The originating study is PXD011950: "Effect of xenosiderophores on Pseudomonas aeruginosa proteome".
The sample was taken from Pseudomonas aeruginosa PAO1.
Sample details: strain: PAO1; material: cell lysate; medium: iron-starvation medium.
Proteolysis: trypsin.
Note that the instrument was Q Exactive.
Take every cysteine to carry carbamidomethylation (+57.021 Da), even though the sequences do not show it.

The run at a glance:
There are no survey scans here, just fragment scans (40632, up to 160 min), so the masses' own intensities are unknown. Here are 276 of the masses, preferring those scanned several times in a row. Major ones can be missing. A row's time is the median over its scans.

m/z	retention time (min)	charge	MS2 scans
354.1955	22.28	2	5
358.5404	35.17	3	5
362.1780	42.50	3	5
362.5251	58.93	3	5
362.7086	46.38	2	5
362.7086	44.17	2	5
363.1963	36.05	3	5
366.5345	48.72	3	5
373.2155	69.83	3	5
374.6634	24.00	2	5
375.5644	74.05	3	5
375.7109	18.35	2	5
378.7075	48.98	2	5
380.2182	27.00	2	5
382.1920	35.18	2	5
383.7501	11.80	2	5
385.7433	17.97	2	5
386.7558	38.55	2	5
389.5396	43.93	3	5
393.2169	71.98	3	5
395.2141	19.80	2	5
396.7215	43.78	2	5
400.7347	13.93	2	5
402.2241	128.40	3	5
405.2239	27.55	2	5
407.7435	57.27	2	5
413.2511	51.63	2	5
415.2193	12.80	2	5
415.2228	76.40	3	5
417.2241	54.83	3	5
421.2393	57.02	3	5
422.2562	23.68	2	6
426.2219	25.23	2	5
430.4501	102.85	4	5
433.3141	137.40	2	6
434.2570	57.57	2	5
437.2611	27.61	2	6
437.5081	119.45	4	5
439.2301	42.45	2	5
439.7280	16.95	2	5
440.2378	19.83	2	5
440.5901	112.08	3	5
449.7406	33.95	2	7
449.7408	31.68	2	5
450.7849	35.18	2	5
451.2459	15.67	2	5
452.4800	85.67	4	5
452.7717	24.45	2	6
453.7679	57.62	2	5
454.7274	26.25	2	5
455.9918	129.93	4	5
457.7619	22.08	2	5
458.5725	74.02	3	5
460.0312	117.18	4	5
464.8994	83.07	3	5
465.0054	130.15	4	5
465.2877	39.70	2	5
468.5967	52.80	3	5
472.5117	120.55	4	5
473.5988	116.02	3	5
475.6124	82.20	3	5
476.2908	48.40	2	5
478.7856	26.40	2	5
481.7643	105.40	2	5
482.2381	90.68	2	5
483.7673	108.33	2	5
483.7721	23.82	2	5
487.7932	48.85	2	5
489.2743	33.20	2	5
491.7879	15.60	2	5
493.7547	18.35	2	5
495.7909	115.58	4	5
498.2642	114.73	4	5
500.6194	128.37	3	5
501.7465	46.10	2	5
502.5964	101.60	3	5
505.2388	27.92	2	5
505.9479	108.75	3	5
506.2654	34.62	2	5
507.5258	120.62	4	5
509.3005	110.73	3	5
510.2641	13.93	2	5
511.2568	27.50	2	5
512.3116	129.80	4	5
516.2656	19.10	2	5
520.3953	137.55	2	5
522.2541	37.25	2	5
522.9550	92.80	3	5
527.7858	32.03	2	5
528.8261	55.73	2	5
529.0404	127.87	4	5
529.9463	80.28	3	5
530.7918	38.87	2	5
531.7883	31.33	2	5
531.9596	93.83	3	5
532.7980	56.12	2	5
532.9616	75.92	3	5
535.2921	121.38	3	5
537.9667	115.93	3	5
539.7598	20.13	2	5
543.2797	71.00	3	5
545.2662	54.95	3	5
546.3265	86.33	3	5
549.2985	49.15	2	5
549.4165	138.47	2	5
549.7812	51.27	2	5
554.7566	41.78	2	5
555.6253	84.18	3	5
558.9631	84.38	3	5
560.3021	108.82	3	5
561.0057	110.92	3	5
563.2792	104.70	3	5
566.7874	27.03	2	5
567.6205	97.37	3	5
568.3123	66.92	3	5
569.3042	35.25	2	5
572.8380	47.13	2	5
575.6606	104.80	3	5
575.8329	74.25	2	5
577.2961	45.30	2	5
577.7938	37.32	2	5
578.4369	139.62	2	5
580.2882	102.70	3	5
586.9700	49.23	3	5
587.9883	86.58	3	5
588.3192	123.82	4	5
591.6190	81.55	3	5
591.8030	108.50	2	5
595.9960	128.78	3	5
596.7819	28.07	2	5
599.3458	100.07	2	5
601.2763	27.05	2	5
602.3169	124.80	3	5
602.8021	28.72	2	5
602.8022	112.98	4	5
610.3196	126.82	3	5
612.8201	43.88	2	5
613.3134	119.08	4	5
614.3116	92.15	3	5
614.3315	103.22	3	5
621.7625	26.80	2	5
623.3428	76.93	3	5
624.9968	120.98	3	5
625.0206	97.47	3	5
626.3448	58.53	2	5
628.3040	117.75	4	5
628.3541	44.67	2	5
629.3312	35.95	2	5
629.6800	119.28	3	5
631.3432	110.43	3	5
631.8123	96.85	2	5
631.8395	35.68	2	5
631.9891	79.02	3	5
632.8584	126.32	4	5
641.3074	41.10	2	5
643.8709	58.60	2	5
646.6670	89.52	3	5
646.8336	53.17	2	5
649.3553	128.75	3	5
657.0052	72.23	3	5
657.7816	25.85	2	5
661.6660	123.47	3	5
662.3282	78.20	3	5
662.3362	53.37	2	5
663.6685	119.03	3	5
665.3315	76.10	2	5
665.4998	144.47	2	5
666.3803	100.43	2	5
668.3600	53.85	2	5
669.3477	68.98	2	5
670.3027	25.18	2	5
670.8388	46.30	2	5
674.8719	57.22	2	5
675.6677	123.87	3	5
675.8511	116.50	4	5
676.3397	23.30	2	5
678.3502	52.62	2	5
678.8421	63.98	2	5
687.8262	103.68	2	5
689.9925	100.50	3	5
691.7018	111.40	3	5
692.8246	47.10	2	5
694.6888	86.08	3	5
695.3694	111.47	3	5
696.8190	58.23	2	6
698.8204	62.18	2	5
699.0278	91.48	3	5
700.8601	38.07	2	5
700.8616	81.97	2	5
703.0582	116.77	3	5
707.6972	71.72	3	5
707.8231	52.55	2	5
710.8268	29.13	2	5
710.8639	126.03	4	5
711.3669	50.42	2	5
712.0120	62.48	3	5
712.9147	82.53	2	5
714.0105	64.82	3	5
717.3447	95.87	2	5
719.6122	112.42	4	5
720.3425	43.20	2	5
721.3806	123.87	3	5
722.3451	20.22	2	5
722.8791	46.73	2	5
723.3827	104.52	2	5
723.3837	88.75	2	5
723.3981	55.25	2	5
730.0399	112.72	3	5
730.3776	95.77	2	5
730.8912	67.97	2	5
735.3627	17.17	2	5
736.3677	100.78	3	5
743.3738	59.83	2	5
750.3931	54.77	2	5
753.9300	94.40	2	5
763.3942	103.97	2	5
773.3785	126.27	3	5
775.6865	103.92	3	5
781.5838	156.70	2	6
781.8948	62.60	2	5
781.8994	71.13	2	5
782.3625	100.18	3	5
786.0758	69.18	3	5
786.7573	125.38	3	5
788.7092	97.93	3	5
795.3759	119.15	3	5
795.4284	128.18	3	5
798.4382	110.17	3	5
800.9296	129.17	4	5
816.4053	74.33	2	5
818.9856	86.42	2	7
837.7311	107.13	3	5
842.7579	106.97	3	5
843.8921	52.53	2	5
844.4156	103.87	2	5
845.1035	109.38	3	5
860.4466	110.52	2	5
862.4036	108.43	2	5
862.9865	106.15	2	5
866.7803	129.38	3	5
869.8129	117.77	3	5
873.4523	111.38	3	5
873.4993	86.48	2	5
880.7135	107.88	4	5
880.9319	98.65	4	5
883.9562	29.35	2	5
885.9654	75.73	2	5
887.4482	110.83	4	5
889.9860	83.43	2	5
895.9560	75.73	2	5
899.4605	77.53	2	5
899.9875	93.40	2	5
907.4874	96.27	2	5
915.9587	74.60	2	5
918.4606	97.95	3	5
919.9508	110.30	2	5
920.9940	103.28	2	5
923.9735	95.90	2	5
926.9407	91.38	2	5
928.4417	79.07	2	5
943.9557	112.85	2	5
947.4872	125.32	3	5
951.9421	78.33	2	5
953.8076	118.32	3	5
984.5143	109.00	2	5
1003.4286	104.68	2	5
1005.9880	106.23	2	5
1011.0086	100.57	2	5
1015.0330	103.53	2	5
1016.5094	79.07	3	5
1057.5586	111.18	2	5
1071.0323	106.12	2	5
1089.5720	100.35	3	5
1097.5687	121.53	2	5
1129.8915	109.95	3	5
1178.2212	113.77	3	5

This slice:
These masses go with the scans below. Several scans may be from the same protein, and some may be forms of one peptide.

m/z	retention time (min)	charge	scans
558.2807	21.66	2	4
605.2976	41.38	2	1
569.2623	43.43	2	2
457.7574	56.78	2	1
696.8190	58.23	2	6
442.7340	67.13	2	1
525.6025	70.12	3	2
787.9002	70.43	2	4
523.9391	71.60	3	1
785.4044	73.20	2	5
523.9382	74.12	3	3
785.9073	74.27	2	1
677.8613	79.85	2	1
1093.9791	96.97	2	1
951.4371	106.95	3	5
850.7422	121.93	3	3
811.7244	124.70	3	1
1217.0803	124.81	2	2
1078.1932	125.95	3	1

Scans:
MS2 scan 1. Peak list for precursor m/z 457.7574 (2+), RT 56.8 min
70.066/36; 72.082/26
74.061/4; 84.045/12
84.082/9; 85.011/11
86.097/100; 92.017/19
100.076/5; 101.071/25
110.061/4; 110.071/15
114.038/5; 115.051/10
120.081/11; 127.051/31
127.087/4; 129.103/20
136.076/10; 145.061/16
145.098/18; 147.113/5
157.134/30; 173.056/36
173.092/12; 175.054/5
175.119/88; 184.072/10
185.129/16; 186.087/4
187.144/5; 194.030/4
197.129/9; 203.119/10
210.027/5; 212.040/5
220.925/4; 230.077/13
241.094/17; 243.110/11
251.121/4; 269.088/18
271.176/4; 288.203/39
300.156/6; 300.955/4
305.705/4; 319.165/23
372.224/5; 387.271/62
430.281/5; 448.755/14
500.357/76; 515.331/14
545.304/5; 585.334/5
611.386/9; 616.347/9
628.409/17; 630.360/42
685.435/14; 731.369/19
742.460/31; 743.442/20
ID: GDGGQLVLR
Est. probability: 99%
Protein: Proteinase inhibitor (inh, Q03026)
Explained peaks:
* 72.082 = immonium V
* 84.045 = immonium Q-NH3
* 86.097 = immonium L/I
* 101.071 = immonium Q
* 115.051 = internal-GG
* 145.061 = a2
* 173.056 = b2
* 175.119 = y1
* 186.087 = internal-GQ
* 230.077 = b3
* 243.110 = internal-GGQ
* 269.088 = b4-H2O
* 271.176 = y2-NH3
* 288.203 = y2
* 387.271 = y3
* 448.755 = parent-H2O^2
* 500.357 = y4
* 611.386 = y5-NH3
* 628.409 = y5
* 685.435 = y6
* 742.460 = y7

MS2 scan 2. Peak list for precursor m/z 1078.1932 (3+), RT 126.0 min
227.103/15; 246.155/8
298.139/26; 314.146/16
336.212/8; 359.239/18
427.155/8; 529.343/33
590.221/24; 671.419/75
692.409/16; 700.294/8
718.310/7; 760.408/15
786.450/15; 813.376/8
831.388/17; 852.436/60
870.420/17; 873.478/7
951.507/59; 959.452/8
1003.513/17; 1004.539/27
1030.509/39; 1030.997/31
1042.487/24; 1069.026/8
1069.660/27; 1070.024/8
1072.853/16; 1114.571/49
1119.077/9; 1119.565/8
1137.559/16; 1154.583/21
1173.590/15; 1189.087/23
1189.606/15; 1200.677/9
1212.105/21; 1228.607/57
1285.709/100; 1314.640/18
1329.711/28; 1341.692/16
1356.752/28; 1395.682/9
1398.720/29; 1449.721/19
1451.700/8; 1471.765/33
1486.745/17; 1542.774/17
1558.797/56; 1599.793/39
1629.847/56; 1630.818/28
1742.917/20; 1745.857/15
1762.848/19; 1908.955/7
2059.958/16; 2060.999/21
ID: EMGETGLLGATIPEAYGGSGLNYVCYGLIAR
Est. probability: 99%
Protein: glutaryl-CoA dehydrogenase (ETF) (gcdH, Q9I671)
Explained peaks:
* 227.103 = internal-PE
* 246.155 = y2
* 298.139 = internal-PEA
* 359.239 = y3
* 529.343 = y5
* 692.409 = y6
* 700.294 = b7-H2O
* 718.310 = b7
* 813.376 = b8-H2O
* 831.388 = b8
* 852.436 = y7
* 951.507 = y8
* 959.452 = b10
* 1030.509 = y19^2
* 1042.487 = b11-H2O
* 1114.571 = y9
* 1137.559 = y21^2
* 1173.590 = b12
* 1228.607 = y10
* 1341.692 = y11
* 1398.720 = y12
* 1449.721 = y28-NH3^2
* 1486.745 = y29^2
* 1542.774 = y14
* 1599.793 = y15
* 1745.857 = y16-NH3
* 1762.848 = y16
* 2059.958 = y19
Looks chimeric with: QGSGNYGFNAATGVYGDMIEMGILDPAKVTR (3+, m/z 1078.19): y6 671.419, y7 786.450, y11 1200.677, y12 1329.711, y17 1908.955

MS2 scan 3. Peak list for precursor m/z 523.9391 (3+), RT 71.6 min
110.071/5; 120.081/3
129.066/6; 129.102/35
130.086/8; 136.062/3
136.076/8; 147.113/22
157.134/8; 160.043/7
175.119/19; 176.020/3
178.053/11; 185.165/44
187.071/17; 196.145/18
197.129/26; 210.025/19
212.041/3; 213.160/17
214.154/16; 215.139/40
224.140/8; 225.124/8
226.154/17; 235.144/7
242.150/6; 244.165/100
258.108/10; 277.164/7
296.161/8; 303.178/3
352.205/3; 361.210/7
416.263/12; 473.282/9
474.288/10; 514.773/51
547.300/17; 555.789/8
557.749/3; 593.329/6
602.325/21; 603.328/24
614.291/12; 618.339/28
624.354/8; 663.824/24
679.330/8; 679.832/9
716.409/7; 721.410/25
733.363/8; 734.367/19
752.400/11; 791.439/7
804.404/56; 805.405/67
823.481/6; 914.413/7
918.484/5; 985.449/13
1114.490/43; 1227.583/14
ID: VLEAFRHEQTDPK
Est. probability: 90%
Protein: glutaryl-CoA dehydrogenase (ETF) (gcdH, Q9I671)
Explained peaks:
* 110.071 = immonium H
* 120.081 = immonium F
* 129.102 = y1-H2O
* 130.086 = y1-NH3
* 147.113 = y1
* 185.165 = a2
* 213.160 = b2
* 226.154 = y2-H2O
* 244.165 = y2
* 555.789 = b9^2
* 663.824 = b11^2
* 679.330 = y11^2
* 679.832 = y11^2 iso1
* 716.409 = b6
Looks chimeric with: ELRPQQVPAHLQR (3+, m/z 524.63): y1 175.119, y2 303.178, y3 416.263, y5 624.354, y6 721.410, b6 752.400

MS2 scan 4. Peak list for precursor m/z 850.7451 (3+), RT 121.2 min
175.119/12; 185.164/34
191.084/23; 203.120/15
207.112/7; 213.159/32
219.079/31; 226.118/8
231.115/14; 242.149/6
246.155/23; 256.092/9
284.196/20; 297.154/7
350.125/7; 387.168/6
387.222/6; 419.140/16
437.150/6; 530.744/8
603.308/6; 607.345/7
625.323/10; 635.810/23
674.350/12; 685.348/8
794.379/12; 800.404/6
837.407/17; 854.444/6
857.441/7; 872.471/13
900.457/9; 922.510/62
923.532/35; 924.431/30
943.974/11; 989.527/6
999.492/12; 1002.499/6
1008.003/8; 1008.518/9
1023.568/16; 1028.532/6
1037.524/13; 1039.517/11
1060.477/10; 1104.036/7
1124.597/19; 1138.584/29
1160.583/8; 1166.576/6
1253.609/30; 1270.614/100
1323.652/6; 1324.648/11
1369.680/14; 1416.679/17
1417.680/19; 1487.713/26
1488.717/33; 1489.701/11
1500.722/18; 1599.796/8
ID: SMMSVQSSLVMVPIHEFGNEATR
Est. probability: 99%
Protein: glutaryl-CoA dehydrogenase (ETF) (gcdH, Q9I671)
Explained peaks:
* 175.119 = y1
* 191.084 = a2
* 219.079 = b2
* 350.125 = b3
* 387.222 = internal-SSLV
* 419.140 = b4-H2O
* 437.150 = b4
* 530.744 = y9^2
* 635.810 = y11^2
* 685.348 = y12^2
* 794.379 = y7
* 800.404 = y14^2
* 900.457 = y16^2
* 943.974 = y17^2
* 999.492 = y18-NH3^2
* 1008.003 = y18^2
* 1060.477 = y9
* 1166.576 = y21^2
* 1270.614 = y11
* 1369.680 = y12
* 1500.722 = y13
* 1599.796 = y14
Looks chimeric with: VAASPQAPALTFAGQTLSYAELDAR (3+, m/z 850.11): b3 242.149, y2 246.155, y5 603.308, y6 674.350, y7 837.407, y9 1037.524, y12 1323.652

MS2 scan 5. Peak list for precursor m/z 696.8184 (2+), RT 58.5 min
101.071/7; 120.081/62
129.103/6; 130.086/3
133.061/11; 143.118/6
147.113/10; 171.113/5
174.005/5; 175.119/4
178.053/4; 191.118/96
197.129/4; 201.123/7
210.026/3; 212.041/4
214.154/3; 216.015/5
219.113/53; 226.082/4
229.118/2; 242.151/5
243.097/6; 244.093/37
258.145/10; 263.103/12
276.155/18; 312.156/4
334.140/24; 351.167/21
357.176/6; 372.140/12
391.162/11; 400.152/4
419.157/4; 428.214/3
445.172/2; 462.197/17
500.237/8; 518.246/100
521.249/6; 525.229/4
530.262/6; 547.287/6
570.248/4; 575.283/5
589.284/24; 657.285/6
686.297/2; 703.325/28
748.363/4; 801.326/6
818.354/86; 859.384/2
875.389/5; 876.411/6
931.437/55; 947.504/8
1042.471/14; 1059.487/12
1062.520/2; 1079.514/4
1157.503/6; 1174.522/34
ID: none found

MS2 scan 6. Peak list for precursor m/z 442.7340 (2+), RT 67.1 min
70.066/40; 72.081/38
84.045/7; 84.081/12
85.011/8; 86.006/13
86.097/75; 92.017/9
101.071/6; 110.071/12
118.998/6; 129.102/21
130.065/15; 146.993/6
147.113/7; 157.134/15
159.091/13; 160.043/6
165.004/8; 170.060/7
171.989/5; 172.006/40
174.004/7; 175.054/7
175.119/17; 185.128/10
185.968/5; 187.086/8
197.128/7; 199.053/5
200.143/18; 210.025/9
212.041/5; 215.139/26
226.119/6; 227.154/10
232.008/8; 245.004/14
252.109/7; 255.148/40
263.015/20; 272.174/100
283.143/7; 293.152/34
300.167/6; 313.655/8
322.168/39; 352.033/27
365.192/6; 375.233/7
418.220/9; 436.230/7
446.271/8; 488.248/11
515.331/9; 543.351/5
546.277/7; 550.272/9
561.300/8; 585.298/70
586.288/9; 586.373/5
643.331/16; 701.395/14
ID: WLPSEPR
Est. probability: 98%
Protein: Proteinase inhibitor (inh, Q03026)
Explained peaks:
* 70.066 = immonium P
* 84.045 = immonium E-H2O
* 86.097 = immonium L/I
* 159.091 = immonium W
* 175.119 = y1
* 255.148 = y2-NH3
* 272.174 = y2
* 293.152 = y5^2
* 300.167 = b2
* 488.248 = y4
* 585.298 = y5

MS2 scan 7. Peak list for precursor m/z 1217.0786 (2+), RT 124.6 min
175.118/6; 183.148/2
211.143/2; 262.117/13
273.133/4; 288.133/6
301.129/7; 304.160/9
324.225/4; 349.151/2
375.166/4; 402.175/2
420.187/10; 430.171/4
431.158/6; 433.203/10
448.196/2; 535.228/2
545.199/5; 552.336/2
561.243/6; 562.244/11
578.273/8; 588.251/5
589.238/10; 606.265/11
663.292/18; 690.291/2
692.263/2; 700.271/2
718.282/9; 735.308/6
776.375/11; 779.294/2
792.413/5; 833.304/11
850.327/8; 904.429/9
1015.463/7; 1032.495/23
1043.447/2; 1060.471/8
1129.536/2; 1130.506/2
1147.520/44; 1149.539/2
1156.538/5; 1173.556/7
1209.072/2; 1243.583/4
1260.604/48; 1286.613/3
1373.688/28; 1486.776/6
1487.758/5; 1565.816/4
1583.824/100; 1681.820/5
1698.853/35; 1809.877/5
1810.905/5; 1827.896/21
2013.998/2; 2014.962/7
ID: ASFNWEDPLLLDQQLTEEER
Est. probability: 99%
Protein: glutaryl-CoA dehydrogenase (ETF) (gcdH, Q9I671)
Explained peaks:
* 175.118 = y1
* 183.148 = internal-PL-CO
* 211.143 = internal-PL
* 262.117 = internal-FN
* 273.133 = internal-NW-CO
* 288.133 = b3-H2O
* 301.129 = internal-NW
* 304.160 = y2
* 324.225 = internal-PLL
* 349.151 = internal-SFN
* 402.175 = b4-H2O
* 420.187 = b4
* 430.171 = internal-NWE
* 431.158 = internal-WED
* 433.203 = y3
* 448.196 = internal-FNW
* 535.228 = internal-SFNW
* 545.199 = internal-NWED
* 552.336 = internal-PLLLD
* 562.244 = y4
* 578.273 = a5
* 588.251 = b5-H2O
* 589.238 = b5-NH3
* 606.265 = b5
* 663.292 = y5
* 718.282 = b6-NH3
* 735.308 = b6
* 776.375 = y6
* 792.413 = y13^2
* 833.304 = b7-NH3
* 850.327 = b7
* 904.429 = y7
* 1015.463 = y8-NH3
* 1032.495 = y8
* 1043.447 = b9-NH3
* 1060.471 = b9
* 1129.536 = y18-NH3^2
* 1147.520 = y9
* 1156.538 = b10-NH3
* 1173.556 = b10
* 1243.583 = y10-NH3
* 1260.604 = y10
* 1373.688 = y11
* 1486.776 = y12
* 1565.816 = y13-H2O
* 1583.824 = y13
* 1681.820 = y14-NH3
* 1698.853 = y14
* 1809.877 = y15-H2O
* 1827.896 = y15

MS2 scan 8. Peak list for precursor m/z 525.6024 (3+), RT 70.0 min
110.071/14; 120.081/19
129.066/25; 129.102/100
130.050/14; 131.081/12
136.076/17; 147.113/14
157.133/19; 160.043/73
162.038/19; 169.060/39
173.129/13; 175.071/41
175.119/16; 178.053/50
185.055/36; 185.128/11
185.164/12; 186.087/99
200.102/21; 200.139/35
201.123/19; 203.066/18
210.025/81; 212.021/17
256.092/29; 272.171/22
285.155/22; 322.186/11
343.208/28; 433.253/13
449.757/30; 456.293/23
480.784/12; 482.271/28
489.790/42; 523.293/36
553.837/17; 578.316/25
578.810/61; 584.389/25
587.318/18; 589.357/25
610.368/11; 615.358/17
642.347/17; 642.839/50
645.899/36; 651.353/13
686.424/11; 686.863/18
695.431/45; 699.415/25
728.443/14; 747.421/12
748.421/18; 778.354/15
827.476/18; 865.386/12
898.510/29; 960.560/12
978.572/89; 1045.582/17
ID: DSAQQFAQDKLAPR
Est. probability: 99%
Protein: glutaryl-CoA dehydrogenase (ETF) (gcdH, Q9I671)
Explained peaks:
* 120.081 = immonium F
* 175.071 = a2
* 175.119 = y1
* 185.055 = b2-H2O
* 203.066 = b2
* 256.092 = b3-H2O
* 272.171 = y2
* 343.208 = y3
* 449.757 = y8^2
* 456.293 = y4
* 523.293 = y9^2
* 578.316 = y10-H2O^2
* 578.810 = y10-NH3^2
* 584.389 = y5
* 587.318 = y10^2
* 642.347 = y11-H2O^2
* 642.839 = y11-NH3^2
* 651.353 = y11^2
* 686.863 = y12^2
* 699.415 = y6
* 827.476 = y7
* 898.510 = y8
* 1045.582 = y9
Looks chimeric with: GQVLAKPGTIKPHTK (3+, m/z 525.65): y1 147.113, b2 186.087, b3 285.155, y4 482.271, y5 610.368, y9 978.572

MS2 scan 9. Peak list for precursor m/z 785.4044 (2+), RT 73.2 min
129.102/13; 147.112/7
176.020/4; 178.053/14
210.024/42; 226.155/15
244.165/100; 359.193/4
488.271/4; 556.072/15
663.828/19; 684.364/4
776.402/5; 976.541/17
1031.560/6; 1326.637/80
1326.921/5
The same neutral mass as scan 3, at another charge, but 2 min later. The peaks in common include scan 3's b11^2, y1 and y2.
ID: VLEAFRHEQTDPK
Est. probability: 90%
Protein: glutaryl-CoA dehydrogenase (ETF) (gcdH, Q9I671)
Explained peaks:
* 129.102 = y1-H2O
* 147.112 = y1
* 226.155 = y2-H2O
* 244.165 = y2
* 359.193 = y3
* 663.828 = b11^2
* 776.402 = parent-H2O^2
* 1326.637 = b11

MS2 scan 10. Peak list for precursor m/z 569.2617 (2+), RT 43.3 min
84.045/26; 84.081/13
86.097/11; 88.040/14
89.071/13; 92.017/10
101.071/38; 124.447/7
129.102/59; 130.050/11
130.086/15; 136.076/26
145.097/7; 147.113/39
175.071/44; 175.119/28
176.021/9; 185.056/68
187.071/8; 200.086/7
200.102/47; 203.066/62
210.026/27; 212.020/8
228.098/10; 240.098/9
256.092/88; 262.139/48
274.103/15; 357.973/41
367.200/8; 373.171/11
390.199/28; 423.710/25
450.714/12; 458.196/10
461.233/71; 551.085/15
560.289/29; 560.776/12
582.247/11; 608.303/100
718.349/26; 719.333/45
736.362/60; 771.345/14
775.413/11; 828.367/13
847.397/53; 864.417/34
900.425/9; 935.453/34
Relative to scan 8, the neutral mass is about 437.28 Da lighter. Shared peaks include that scan's b2. Shifted by that mass: scan 8's y5 to 147.113 (y1 here), y6 to 262.139 (y2 here), y7 to 390.199 (y3 here), y8 to 461.233 (y4 here), y9 to 608.303 (y5 here).
ID: DSAQQFAQDK
Est. probability: 99%
Protein: glutaryl-CoA dehydrogenase (ETF) (gcdH, Q9I671)
Explained peaks:
* 84.045 = immonium Q-NH3
* 84.081 = immonium K-NH3
* 88.040 = a1
* 101.071 = immonium Q
* 129.102 = y1-H2O
* 130.086 = y1-NH3
* 147.113 = y1
* 175.071 = a2
* 185.056 = b2-H2O
* 200.102 = internal-AQ
* 203.066 = b2
* 256.092 = b3-H2O
* 262.139 = y2
* 274.103 = b3
* 373.171 = y3-NH3
* 390.199 = y3
* 423.710 = y7-H2O^2
* 461.233 = y4
* 608.303 = y5
* 718.349 = y6-H2O
* 719.333 = y6-NH3
* 736.362 = y6
* 847.397 = y7-NH3
* 864.417 = y7
* 935.453 = y8

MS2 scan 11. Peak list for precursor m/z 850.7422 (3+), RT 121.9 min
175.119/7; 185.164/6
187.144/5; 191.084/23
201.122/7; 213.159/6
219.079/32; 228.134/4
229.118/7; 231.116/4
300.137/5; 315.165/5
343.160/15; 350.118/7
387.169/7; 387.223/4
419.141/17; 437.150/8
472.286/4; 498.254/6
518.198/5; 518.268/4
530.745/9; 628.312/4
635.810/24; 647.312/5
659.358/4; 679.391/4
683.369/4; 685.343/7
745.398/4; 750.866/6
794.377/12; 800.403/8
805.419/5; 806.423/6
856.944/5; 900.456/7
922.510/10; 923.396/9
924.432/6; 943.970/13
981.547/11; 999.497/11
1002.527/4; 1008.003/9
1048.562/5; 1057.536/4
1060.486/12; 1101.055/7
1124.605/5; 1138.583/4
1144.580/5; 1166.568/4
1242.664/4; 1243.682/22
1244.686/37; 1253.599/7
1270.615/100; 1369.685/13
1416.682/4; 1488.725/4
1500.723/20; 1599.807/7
Same precursor as scan 4. The peaks in common include scan 4's y12^2, y13, y14, y14^2, y16^2, y17^2, y18^2 and y21^2.
ID: SMMSVQSSLVMVPIHEFGNEATR
Est. probability: 99%
Protein: glutaryl-CoA dehydrogenase (ETF) (gcdH, Q9I671)
Explained peaks:
* 175.119 = y1
* 185.164 = internal-LV-CO
* 191.084 = a2
* 201.122 = internal-SL
* 213.159 = internal-LV
* 219.079 = b2
* 228.134 = internal-VQ
* 231.116 = internal-VM
* 315.165 = internal-SVQ
* 350.118 = b3
* 387.223 = internal-SSLV
* 419.141 = b4-H2O
* 437.150 = b4
* 530.745 = y9^2
* 635.810 = y11^2
* 647.312 = y6
* 685.343 = y12^2
* 750.866 = y13^2
* 794.377 = y7
* 800.403 = y14^2
* 856.944 = y15^2
* 900.456 = y16^2
* 943.970 = y17^2
* 999.497 = y18-NH3^2
* 1008.003 = y18^2
* 1057.536 = y19^2
* 1060.486 = y9
* 1101.055 = y20^2
* 1166.568 = y21^2
* 1253.599 = y11-NH3
* 1270.615 = y11
* 1369.685 = y12
* 1500.723 = y13
* 1599.807 = y14

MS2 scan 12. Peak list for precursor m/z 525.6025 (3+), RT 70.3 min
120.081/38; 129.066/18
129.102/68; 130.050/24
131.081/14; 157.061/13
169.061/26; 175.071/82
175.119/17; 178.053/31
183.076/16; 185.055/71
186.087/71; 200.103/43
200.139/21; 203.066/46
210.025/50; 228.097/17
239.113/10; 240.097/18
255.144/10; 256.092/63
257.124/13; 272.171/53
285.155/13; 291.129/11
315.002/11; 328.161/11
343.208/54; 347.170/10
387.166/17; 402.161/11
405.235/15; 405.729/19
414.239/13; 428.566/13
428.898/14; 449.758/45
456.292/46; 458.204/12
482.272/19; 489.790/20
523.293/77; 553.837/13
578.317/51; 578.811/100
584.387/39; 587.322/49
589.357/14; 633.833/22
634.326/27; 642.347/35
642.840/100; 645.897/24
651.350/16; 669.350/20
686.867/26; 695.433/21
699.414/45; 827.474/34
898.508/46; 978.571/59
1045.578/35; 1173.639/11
The same precursor as scan 8 and at about the same time. Shared peaks include scan 8's y7, y8, y8^2, y9, y9^2, y10^2, y11^2 and y12^2.
ID: DSAQQFAQDKLAPR
Est. probability: 99%
Protein: glutaryl-CoA dehydrogenase (ETF) (gcdH, Q9I671)
Explained peaks:
* 120.081 = immonium F
* 175.071 = a2
* 175.119 = y1
* 185.055 = b2-H2O
* 200.103 = internal-AQ
* 203.066 = b2
* 255.144 = y2-NH3
* 256.092 = b3-H2O
* 257.124 = internal-QQ
* 272.171 = y2
* 328.161 = internal-AQQ
* 343.208 = y3
* 347.170 = internal-QFA
* 402.161 = b4
* 405.235 = y7-H2O^2
* 405.729 = y7-NH3^2
* 414.239 = y7^2
* 449.758 = y8^2
* 456.292 = y4
* 523.293 = y9^2
* 578.317 = y10-H2O^2
* 578.811 = y10-NH3^2
* 584.387 = y5
* 587.322 = y10^2
* 642.347 = y11-H2O^2
* 642.840 = y11-NH3^2
* 651.350 = y11^2
* 686.867 = y12^2
* 699.414 = y6
* 827.474 = y7
* 898.508 = y8
* 1045.578 = y9
* 1173.639 = y10

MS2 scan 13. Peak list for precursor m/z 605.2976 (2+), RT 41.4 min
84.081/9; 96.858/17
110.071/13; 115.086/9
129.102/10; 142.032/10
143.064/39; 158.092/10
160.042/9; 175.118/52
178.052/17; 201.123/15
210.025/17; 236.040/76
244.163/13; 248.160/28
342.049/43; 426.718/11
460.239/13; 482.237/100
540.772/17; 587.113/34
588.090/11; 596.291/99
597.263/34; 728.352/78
ID: EVERVDSGYR
Est. probability: 90%
Protein: glutaryl-CoA dehydrogenase (ETF) (gcdH, Q9I671)
Explained peaks:
* 158.092 = y1-NH3
* 175.118 = y1
* 201.123 = a2
* 426.718 = y7^2
* 482.237 = y4
* 540.772 = y9^2
* 596.291 = parent-H2O^2
* 597.263 = y5
* 728.352 = b6

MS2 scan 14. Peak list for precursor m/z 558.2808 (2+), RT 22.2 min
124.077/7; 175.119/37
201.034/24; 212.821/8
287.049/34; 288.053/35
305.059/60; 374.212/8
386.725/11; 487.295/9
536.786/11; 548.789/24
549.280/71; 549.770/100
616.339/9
ID: unknown

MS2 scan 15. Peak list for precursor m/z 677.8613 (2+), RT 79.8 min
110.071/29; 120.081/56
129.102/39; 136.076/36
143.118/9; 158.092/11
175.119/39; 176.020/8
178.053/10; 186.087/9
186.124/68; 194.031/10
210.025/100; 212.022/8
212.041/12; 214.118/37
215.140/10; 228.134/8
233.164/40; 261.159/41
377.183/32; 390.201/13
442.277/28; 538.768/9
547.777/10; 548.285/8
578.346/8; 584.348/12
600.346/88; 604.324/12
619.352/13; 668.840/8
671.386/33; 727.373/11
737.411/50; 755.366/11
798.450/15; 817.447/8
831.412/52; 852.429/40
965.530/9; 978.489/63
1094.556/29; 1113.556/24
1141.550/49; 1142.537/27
ID: FLELDHPATGVR
Est. probability: 99%
Protein: Ribosomal large subunit pseudouridine synthase D (rluD, P33640)
Explained peaks:
* 110.071 = immonium H
* 120.081 = immonium F
* 158.092 = y1-NH3
* 175.119 = y1
* 233.164 = a2
* 261.159 = b2
* 390.201 = b3
* 538.768 = y10-H2O^2
* 547.777 = y10^2
* 600.346 = y6
* 604.324 = y11^2
* 727.373 = a6
* 737.411 = y7
* 755.366 = b6
* 852.429 = b7
* 965.530 = y9
* 1094.556 = y10
Looks chimeric with: NVYFCSAAPAVR (2+, m/z 677.83): b2 214.118, b3 377.183, y4 442.277, y6 584.348, y7 671.386, y8 831.412, y10 1141.550

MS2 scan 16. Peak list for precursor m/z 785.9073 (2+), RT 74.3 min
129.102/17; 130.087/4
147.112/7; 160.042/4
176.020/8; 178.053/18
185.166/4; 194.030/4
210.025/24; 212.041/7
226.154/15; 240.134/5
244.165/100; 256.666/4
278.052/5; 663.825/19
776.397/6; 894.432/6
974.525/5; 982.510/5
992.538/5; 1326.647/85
ID: VLEAFRHEQTDPK selected as M+1
Est. probability: 90%
Protein: glutaryl-CoA dehydrogenase (ETF) (gcdH, Q9I671)
Explained peaks:
* 129.102 = y1-H2O
* 130.087 = y1-NH3
* 147.112 = y1
* 185.166 = a2
* 226.154 = y2-H2O
* 244.165 = y2
* 663.825 = b11^2
* 776.397 = parent-H2O^2
* 982.510 = b8
* 1326.647 = b11

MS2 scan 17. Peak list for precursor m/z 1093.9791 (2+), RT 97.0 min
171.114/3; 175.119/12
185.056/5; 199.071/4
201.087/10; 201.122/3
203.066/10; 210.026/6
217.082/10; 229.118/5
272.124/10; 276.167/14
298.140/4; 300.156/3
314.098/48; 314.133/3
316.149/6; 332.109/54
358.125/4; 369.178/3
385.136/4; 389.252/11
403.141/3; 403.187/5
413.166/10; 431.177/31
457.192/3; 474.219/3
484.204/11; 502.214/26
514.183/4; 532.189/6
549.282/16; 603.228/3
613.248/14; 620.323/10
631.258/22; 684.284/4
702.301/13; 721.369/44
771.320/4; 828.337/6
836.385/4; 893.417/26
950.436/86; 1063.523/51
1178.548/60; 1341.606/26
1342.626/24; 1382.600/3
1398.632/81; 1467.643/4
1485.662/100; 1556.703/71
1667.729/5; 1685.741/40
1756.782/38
ID: DSEVAEASGYDLGGDTACLTR
Est. probability: 99%
Protein: Proteinase inhibitor (inh, Q03026)
Explained peaks:
* 171.114 = internal-VA
* 175.119 = y1
* 185.056 = b2-H2O
* 199.071 = internal-SE-H2O
* 201.087 = internal-AE
* 201.122 = internal-EV-CO
* 203.066 = b2
* 217.082 = internal-SE
* 229.118 = internal-EV
* 272.124 = internal-AEA
* 276.167 = y2
* 298.140 = internal-SEV-H2O
* 300.156 = internal-EVA
* 314.098 = b3-H2O
* 316.149 = internal-SEV
* 332.109 = b3
* 389.252 = y3
* 413.166 = b4-H2O
* 431.177 = b4
* 474.219 = a5
* 484.204 = b5-H2O
* 502.214 = b5
* 549.282 = y4
* 613.248 = b6-H2O
* 620.323 = y5
* 631.258 = b6
* 684.284 = b7-H2O
* 702.301 = b7
* 721.369 = y6
* 771.320 = b8-H2O
* 828.337 = b9-H2O
* 836.385 = y7
* 893.417 = y8
* 950.436 = y9
* 1063.523 = y10
* 1178.548 = y11
* 1341.606 = y12
* 1398.632 = y13
* 1467.643 = y14-H2O
* 1485.662 = y14
* 1556.703 = y15
* 1667.729 = y16-H2O
* 1685.741 = y16
* 1756.782 = y17

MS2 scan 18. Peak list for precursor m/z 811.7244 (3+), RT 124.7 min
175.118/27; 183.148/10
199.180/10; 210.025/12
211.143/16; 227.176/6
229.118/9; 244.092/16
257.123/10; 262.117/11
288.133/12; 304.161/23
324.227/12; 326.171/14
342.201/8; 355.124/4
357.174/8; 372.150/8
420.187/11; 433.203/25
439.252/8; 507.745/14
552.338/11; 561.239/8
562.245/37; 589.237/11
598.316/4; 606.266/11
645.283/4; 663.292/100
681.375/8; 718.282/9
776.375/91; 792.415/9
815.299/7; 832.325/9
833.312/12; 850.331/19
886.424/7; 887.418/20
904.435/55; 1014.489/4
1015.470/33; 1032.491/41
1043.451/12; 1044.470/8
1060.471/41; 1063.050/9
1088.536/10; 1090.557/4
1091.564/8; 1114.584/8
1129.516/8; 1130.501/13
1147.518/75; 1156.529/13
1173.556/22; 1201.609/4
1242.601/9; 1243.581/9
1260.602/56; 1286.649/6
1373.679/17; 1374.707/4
The same neutral mass as scan 7, in a different charge state and at about the same time. Shared peaks include that scan's y5, y6, y7, y8, y9, y10, y11 and y13^2.
ID: ASFNWEDPLLLDQQLTEEER
Est. probability: 99%
Protein: glutaryl-CoA dehydrogenase (ETF) (gcdH, Q9I671)
Explained peaks:
* 175.118 = y1
* 183.148 = internal-PL-CO
* 199.180 = internal-LL-CO
* 211.143 = internal-PL
* 227.176 = internal-LL
* 229.118 = internal-LD
* 244.092 = internal-DQ
* 257.123 = internal-QQ
* 262.117 = internal-FN
* 288.133 = b3-H2O
* 304.161 = y2
* 324.227 = internal-PLL
* 326.171 = internal-DPL
* 342.201 = internal-LLD
* 357.174 = internal-LDQ
* 372.150 = internal-DQQ
* 420.187 = b4
* 433.203 = y3
* 439.252 = internal-DPLL
* 507.745 = y8-H2O^2
* 552.338 = internal-PLLLD
* 562.245 = y4
* 589.237 = b5-NH3
* 606.266 = b5
* 645.283 = y5-H2O
* 663.292 = y5
* 718.282 = b6-NH3
* 776.375 = y6
* 792.415 = y13^2
* 832.325 = b7-H2O
* 833.312 = b7-NH3
* 850.331 = b7
* 886.424 = y7-H2O
* 904.435 = y7
* 1014.489 = y8-H2O
* 1015.470 = y8-NH3
* 1032.491 = y8
* 1043.451 = b9-NH3
* 1060.471 = b9
* 1129.516 = y9-H2O
* 1130.501 = y9-NH3
* 1147.518 = y9
* 1156.529 = b10-NH3
* 1173.556 = b10
* 1242.601 = y10-H2O
* 1243.581 = y10-NH3
* 1260.602 = y10
* 1286.649 = b11
* 1373.679 = y11

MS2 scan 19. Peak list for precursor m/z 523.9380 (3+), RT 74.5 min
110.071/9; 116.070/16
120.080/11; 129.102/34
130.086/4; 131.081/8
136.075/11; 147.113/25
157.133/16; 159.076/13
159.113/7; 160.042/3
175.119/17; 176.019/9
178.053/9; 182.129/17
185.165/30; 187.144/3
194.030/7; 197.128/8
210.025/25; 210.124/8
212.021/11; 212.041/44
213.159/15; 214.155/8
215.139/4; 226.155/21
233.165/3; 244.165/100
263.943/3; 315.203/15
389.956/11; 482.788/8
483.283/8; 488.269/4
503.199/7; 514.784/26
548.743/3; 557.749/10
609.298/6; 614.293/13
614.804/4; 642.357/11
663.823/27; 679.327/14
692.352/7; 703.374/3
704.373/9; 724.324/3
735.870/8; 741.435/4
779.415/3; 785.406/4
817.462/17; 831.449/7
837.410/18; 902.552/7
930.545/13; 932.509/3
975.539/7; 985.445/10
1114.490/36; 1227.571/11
The same neutral mass as scan 9, in a different charge state. Recurring here: scan 9's b11^2, y1 and y2.
ID: VLEAFRHEQTDPK
Est. probability: 90%
Protein: glutaryl-CoA dehydrogenase (ETF) (gcdH, Q9I671)
Explained peaks:
* 110.071 = immonium H
* 120.080 = immonium F
* 129.102 = y1-H2O
* 130.086 = y1-NH3
* 147.113 = y1
* 185.165 = a2
* 213.159 = b2
* 226.155 = y2-H2O
* 244.165 = y2
* 614.804 = y10^2
* 663.823 = b11^2
* 679.327 = y11^2
* 735.870 = y12^2
* 785.406 = parent^2

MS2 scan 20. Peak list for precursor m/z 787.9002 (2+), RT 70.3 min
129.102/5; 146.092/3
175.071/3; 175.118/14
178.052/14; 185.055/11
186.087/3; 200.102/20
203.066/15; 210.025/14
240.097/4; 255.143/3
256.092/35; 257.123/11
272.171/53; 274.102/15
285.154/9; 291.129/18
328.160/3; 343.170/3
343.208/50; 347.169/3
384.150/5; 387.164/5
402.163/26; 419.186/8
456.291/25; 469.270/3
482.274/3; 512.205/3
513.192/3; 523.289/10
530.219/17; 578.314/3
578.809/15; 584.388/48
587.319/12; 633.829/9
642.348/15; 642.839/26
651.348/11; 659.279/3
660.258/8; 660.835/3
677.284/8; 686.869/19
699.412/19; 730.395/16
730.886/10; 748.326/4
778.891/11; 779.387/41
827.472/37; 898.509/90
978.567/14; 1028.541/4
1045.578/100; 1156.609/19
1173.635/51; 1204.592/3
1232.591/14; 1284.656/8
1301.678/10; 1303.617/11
Same neutral mass as scan 12, in a different charge state and at about the same time. The peaks in common include scan 12's y7, y8, y9, y9^2, y10, y10^2, y11^2 and y12^2.
ID: DSAQQFAQDKLAPR
Est. probability: 99%
Protein: glutaryl-CoA dehydrogenase (ETF) (gcdH, Q9I671)
Explained peaks:
* 175.071 = a2
* 175.118 = y1
* 185.055 = b2-H2O
* 200.102 = internal-AQ
* 203.066 = b2
* 255.143 = y2-NH3
* 256.092 = b3-H2O
* 257.123 = internal-QQ
* 272.171 = y2
* 274.102 = b3
* 328.160 = internal-AQQ
* 343.208 = y3
* 347.169 = internal-QFA
* 384.150 = b4-H2O
* 402.163 = b4
* 456.291 = y4
* 512.205 = b5-H2O
* 513.192 = b5-NH3
* 523.289 = y9^2
* 530.219 = b5
* 578.314 = y10-H2O^2
* 578.809 = y10-NH3^2
* 584.388 = y5
* 587.319 = y10^2
* 642.348 = y11-H2O^2
* 642.839 = y11-NH3^2
* 651.348 = y11^2
* 659.279 = b6-H2O
* 660.258 = b6-NH3
* 677.284 = b6
* 686.869 = y12^2
* 699.412 = y6
* 748.326 = b7
* 778.891 = parent-H2O^2
* 779.387 = parent-NH3^2
* 827.472 = y7
* 898.509 = y8
* 1028.541 = y9-NH3
* 1045.578 = y9
* 1156.609 = y10-NH3
* 1173.635 = y10
* 1204.592 = a11
* 1232.591 = b11
* 1284.656 = y11-NH3
* 1301.678 = y11
* 1303.617 = b12

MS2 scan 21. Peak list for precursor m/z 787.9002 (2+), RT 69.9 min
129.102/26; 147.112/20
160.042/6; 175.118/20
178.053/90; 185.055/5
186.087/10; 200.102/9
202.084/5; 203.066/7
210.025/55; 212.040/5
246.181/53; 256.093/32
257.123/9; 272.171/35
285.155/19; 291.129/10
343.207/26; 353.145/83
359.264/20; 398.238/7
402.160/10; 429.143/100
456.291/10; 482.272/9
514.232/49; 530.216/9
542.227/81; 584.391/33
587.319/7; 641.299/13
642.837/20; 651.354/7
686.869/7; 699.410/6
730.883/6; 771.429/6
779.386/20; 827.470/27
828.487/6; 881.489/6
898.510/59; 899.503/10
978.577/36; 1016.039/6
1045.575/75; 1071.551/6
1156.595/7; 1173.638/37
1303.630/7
Same precursor as scan 20 and at about the same time. The peaks in common include that scan's y6, y7, y8, y9, y10, y10^2, y11^2 and y12^2.
ID: DSAQQFAQDKLAPR
Est. probability: 99%
Protein: glutaryl-CoA dehydrogenase (ETF) (gcdH, Q9I671)
Explained peaks:
* 175.118 = y1
* 185.055 = b2-H2O
* 203.066 = b2
* 256.093 = b3-H2O
* 272.171 = y2
* 343.207 = y3
* 402.160 = b4
* 456.291 = y4
* 530.216 = b5
* 584.391 = y5
* 587.319 = y10^2
* 642.837 = y11-NH3^2
* 651.354 = y11^2
* 686.869 = y12^2
* 699.410 = y6
* 779.386 = parent-NH3^2
* 827.470 = y7
* 881.489 = y8-NH3
* 898.510 = y8
* 1045.575 = y9
* 1156.595 = y10-NH3
* 1173.638 = y10
* 1303.630 = b12

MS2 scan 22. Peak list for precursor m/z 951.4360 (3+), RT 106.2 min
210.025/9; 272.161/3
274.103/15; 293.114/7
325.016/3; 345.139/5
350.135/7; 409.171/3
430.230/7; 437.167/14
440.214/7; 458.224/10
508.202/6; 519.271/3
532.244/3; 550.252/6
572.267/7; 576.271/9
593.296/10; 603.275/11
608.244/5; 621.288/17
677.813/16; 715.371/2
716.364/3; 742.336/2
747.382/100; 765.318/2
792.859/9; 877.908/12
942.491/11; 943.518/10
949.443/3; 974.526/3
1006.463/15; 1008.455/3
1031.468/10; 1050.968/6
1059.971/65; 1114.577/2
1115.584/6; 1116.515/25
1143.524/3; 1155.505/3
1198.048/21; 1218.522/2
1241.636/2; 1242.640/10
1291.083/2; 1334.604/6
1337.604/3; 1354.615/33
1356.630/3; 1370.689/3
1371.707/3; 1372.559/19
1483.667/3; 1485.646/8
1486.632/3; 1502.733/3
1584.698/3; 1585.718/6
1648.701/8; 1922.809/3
ID: LASGEYIGCFGLTEPNHGSDPGSMVTR
Est. probability: 99%
Protein: glutaryl-CoA dehydrogenase (ETF) (gcdH, Q9I671)
Explained peaks:
* 272.161 = b3
* 274.103 = internal-SGE
* 293.114 = internal-EY
* 345.139 = internal-ASGE
* 350.135 = internal-GEY
* 430.230 = a5
* 437.167 = internal-SGEY
* 440.214 = b5-H2O
* 458.224 = b5
* 572.267 = y11^2
* 593.296 = a6
* 603.275 = b6-H2O
* 608.244 = internal-PNHGSD
* 621.288 = b6
* 677.813 = y13^2
* 716.364 = b7-H2O
* 742.336 = y14^2
* 747.382 = y7
* 792.859 = y15^2
* 877.908 = y17^2
* 949.443 = y9
* 1006.463 = y10
* 1031.468 = y19^2
* 1050.968 = y20-H2O^2
* 1059.971 = y20^2
* 1116.515 = y21^2
* 1143.524 = y11
* 1155.505 = b11
* 1198.048 = y22^2
* 1291.083 = y24^2
* 1334.604 = y25^2
* 1337.604 = y13-NH3
* 1354.615 = y13
* 1483.667 = y14
* 1584.698 = y15

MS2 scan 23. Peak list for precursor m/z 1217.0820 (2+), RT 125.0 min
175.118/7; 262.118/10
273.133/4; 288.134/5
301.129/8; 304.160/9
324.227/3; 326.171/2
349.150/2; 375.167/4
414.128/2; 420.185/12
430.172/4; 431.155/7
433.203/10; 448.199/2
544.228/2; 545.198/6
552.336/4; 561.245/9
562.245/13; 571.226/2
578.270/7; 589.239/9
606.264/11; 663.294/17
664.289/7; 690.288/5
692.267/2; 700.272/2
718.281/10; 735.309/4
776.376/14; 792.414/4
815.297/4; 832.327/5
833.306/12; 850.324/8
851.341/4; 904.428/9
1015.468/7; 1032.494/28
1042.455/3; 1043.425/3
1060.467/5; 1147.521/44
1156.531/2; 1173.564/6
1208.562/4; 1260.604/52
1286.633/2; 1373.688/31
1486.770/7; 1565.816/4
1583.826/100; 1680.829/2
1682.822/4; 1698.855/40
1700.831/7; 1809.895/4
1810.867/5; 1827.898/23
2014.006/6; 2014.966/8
Same neutral mass as scan 18, at another charge and at about the same time. Recurring here: that scan's y5, y6, y7, y8, y9, y10, y11 and y13^2.
ID: ASFNWEDPLLLDQQLTEEER
Est. probability: 99%
Protein: glutaryl-CoA dehydrogenase (ETF) (gcdH, Q9I671)
Explained peaks:
* 175.118 = y1
* 262.118 = internal-FN
* 273.133 = internal-NW-CO
* 288.134 = b3-H2O
* 301.129 = internal-NW
* 304.160 = y2
* 324.227 = internal-PLL
* 326.171 = internal-DPL
* 349.150 = internal-SFN
* 420.185 = b4
* 430.172 = internal-NWE
* 431.155 = internal-WED
* 433.203 = y3
* 448.199 = internal-FNW
* 544.228 = y4-H2O
* 545.198 = internal-NWED
* 552.336 = internal-PLLLD
* 562.245 = y4
* 578.270 = a5
* 589.239 = b5-NH3
* 606.264 = b5
* 663.294 = y5
* 718.281 = b6-NH3
* 735.309 = b6
* 776.376 = y6
* 792.414 = y13^2
* 832.327 = b7-H2O
* 833.306 = b7-NH3
* 850.324 = b7
* 904.428 = y7
* 1015.468 = y8-NH3
* 1032.494 = y8
* 1042.455 = b9-H2O
* 1060.467 = b9
* 1147.521 = y9
* 1156.531 = b10-NH3
* 1173.564 = b10
* 1208.562 = parent-NH3^2
* 1260.604 = y10
* 1286.633 = b11
* 1373.688 = y11
* 1486.770 = y12
* 1565.816 = y13-H2O
* 1583.826 = y13
* 1680.829 = y14-H2O
* 1698.855 = y14
* 1809.895 = y15-H2O
* 1810.867 = y15-NH3
* 1827.898 = y15

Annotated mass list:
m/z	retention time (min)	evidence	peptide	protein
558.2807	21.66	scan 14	no label	-
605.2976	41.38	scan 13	EVERVDSGYR	gcdH
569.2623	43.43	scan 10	DSAQQFAQDK	gcdH
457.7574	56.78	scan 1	GDGGQLVLR	inh
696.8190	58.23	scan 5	no label	-
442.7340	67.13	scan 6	WLPSEPR	inh
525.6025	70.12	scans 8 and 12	DSAQQFAQDKLAPR	gcdH
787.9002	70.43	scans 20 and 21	DSAQQFAQDKLAPR	gcdH
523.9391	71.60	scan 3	VLEAFRHEQTDPK	gcdH
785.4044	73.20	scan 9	VLEAFRHEQTDPK	gcdH
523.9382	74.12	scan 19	VLEAFRHEQTDPK	gcdH
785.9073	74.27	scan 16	VLEAFRHEQTDPK selected as M+1	gcdH
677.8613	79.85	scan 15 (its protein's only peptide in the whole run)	FLELDHPATGVR	rluD (rests on one peptide)
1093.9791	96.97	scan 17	DSEVAEASGYDLGGDTACLTR	inh
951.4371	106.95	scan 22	LASGEYIGCFGLTEPNHGSDPGSMVTR	gcdH
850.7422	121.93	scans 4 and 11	SMMSVQSSLVMVPIHEFGNEATR	gcdH
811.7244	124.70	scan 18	ASFNWEDPLLLDQQLTEEER	gcdH
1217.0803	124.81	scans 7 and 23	ASFNWEDPLLLDQQLTEEER	gcdH
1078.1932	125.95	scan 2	EMGETGLLGATIPEAYGGSGLNYVCYGLIAR	gcdH

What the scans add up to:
- Scans 1, 6 and 17: 3 peptides of Proteinase inhibitor (inh, Q03026). These scans cover residues 57-84 and 119-127 of its 131 residues.
- Scans 2, 3, 4, 7, 8, 9, 10, 11, 12, 13, 16, 18, 19, 20, 21, 22 and 23: 8 peptides of glutaryl-CoA dehydrogenase (ETF) (gcdH, Q9I671). These scans cover residues 5-24, 28-54, 58-121 and 128-154 of its 393 residues.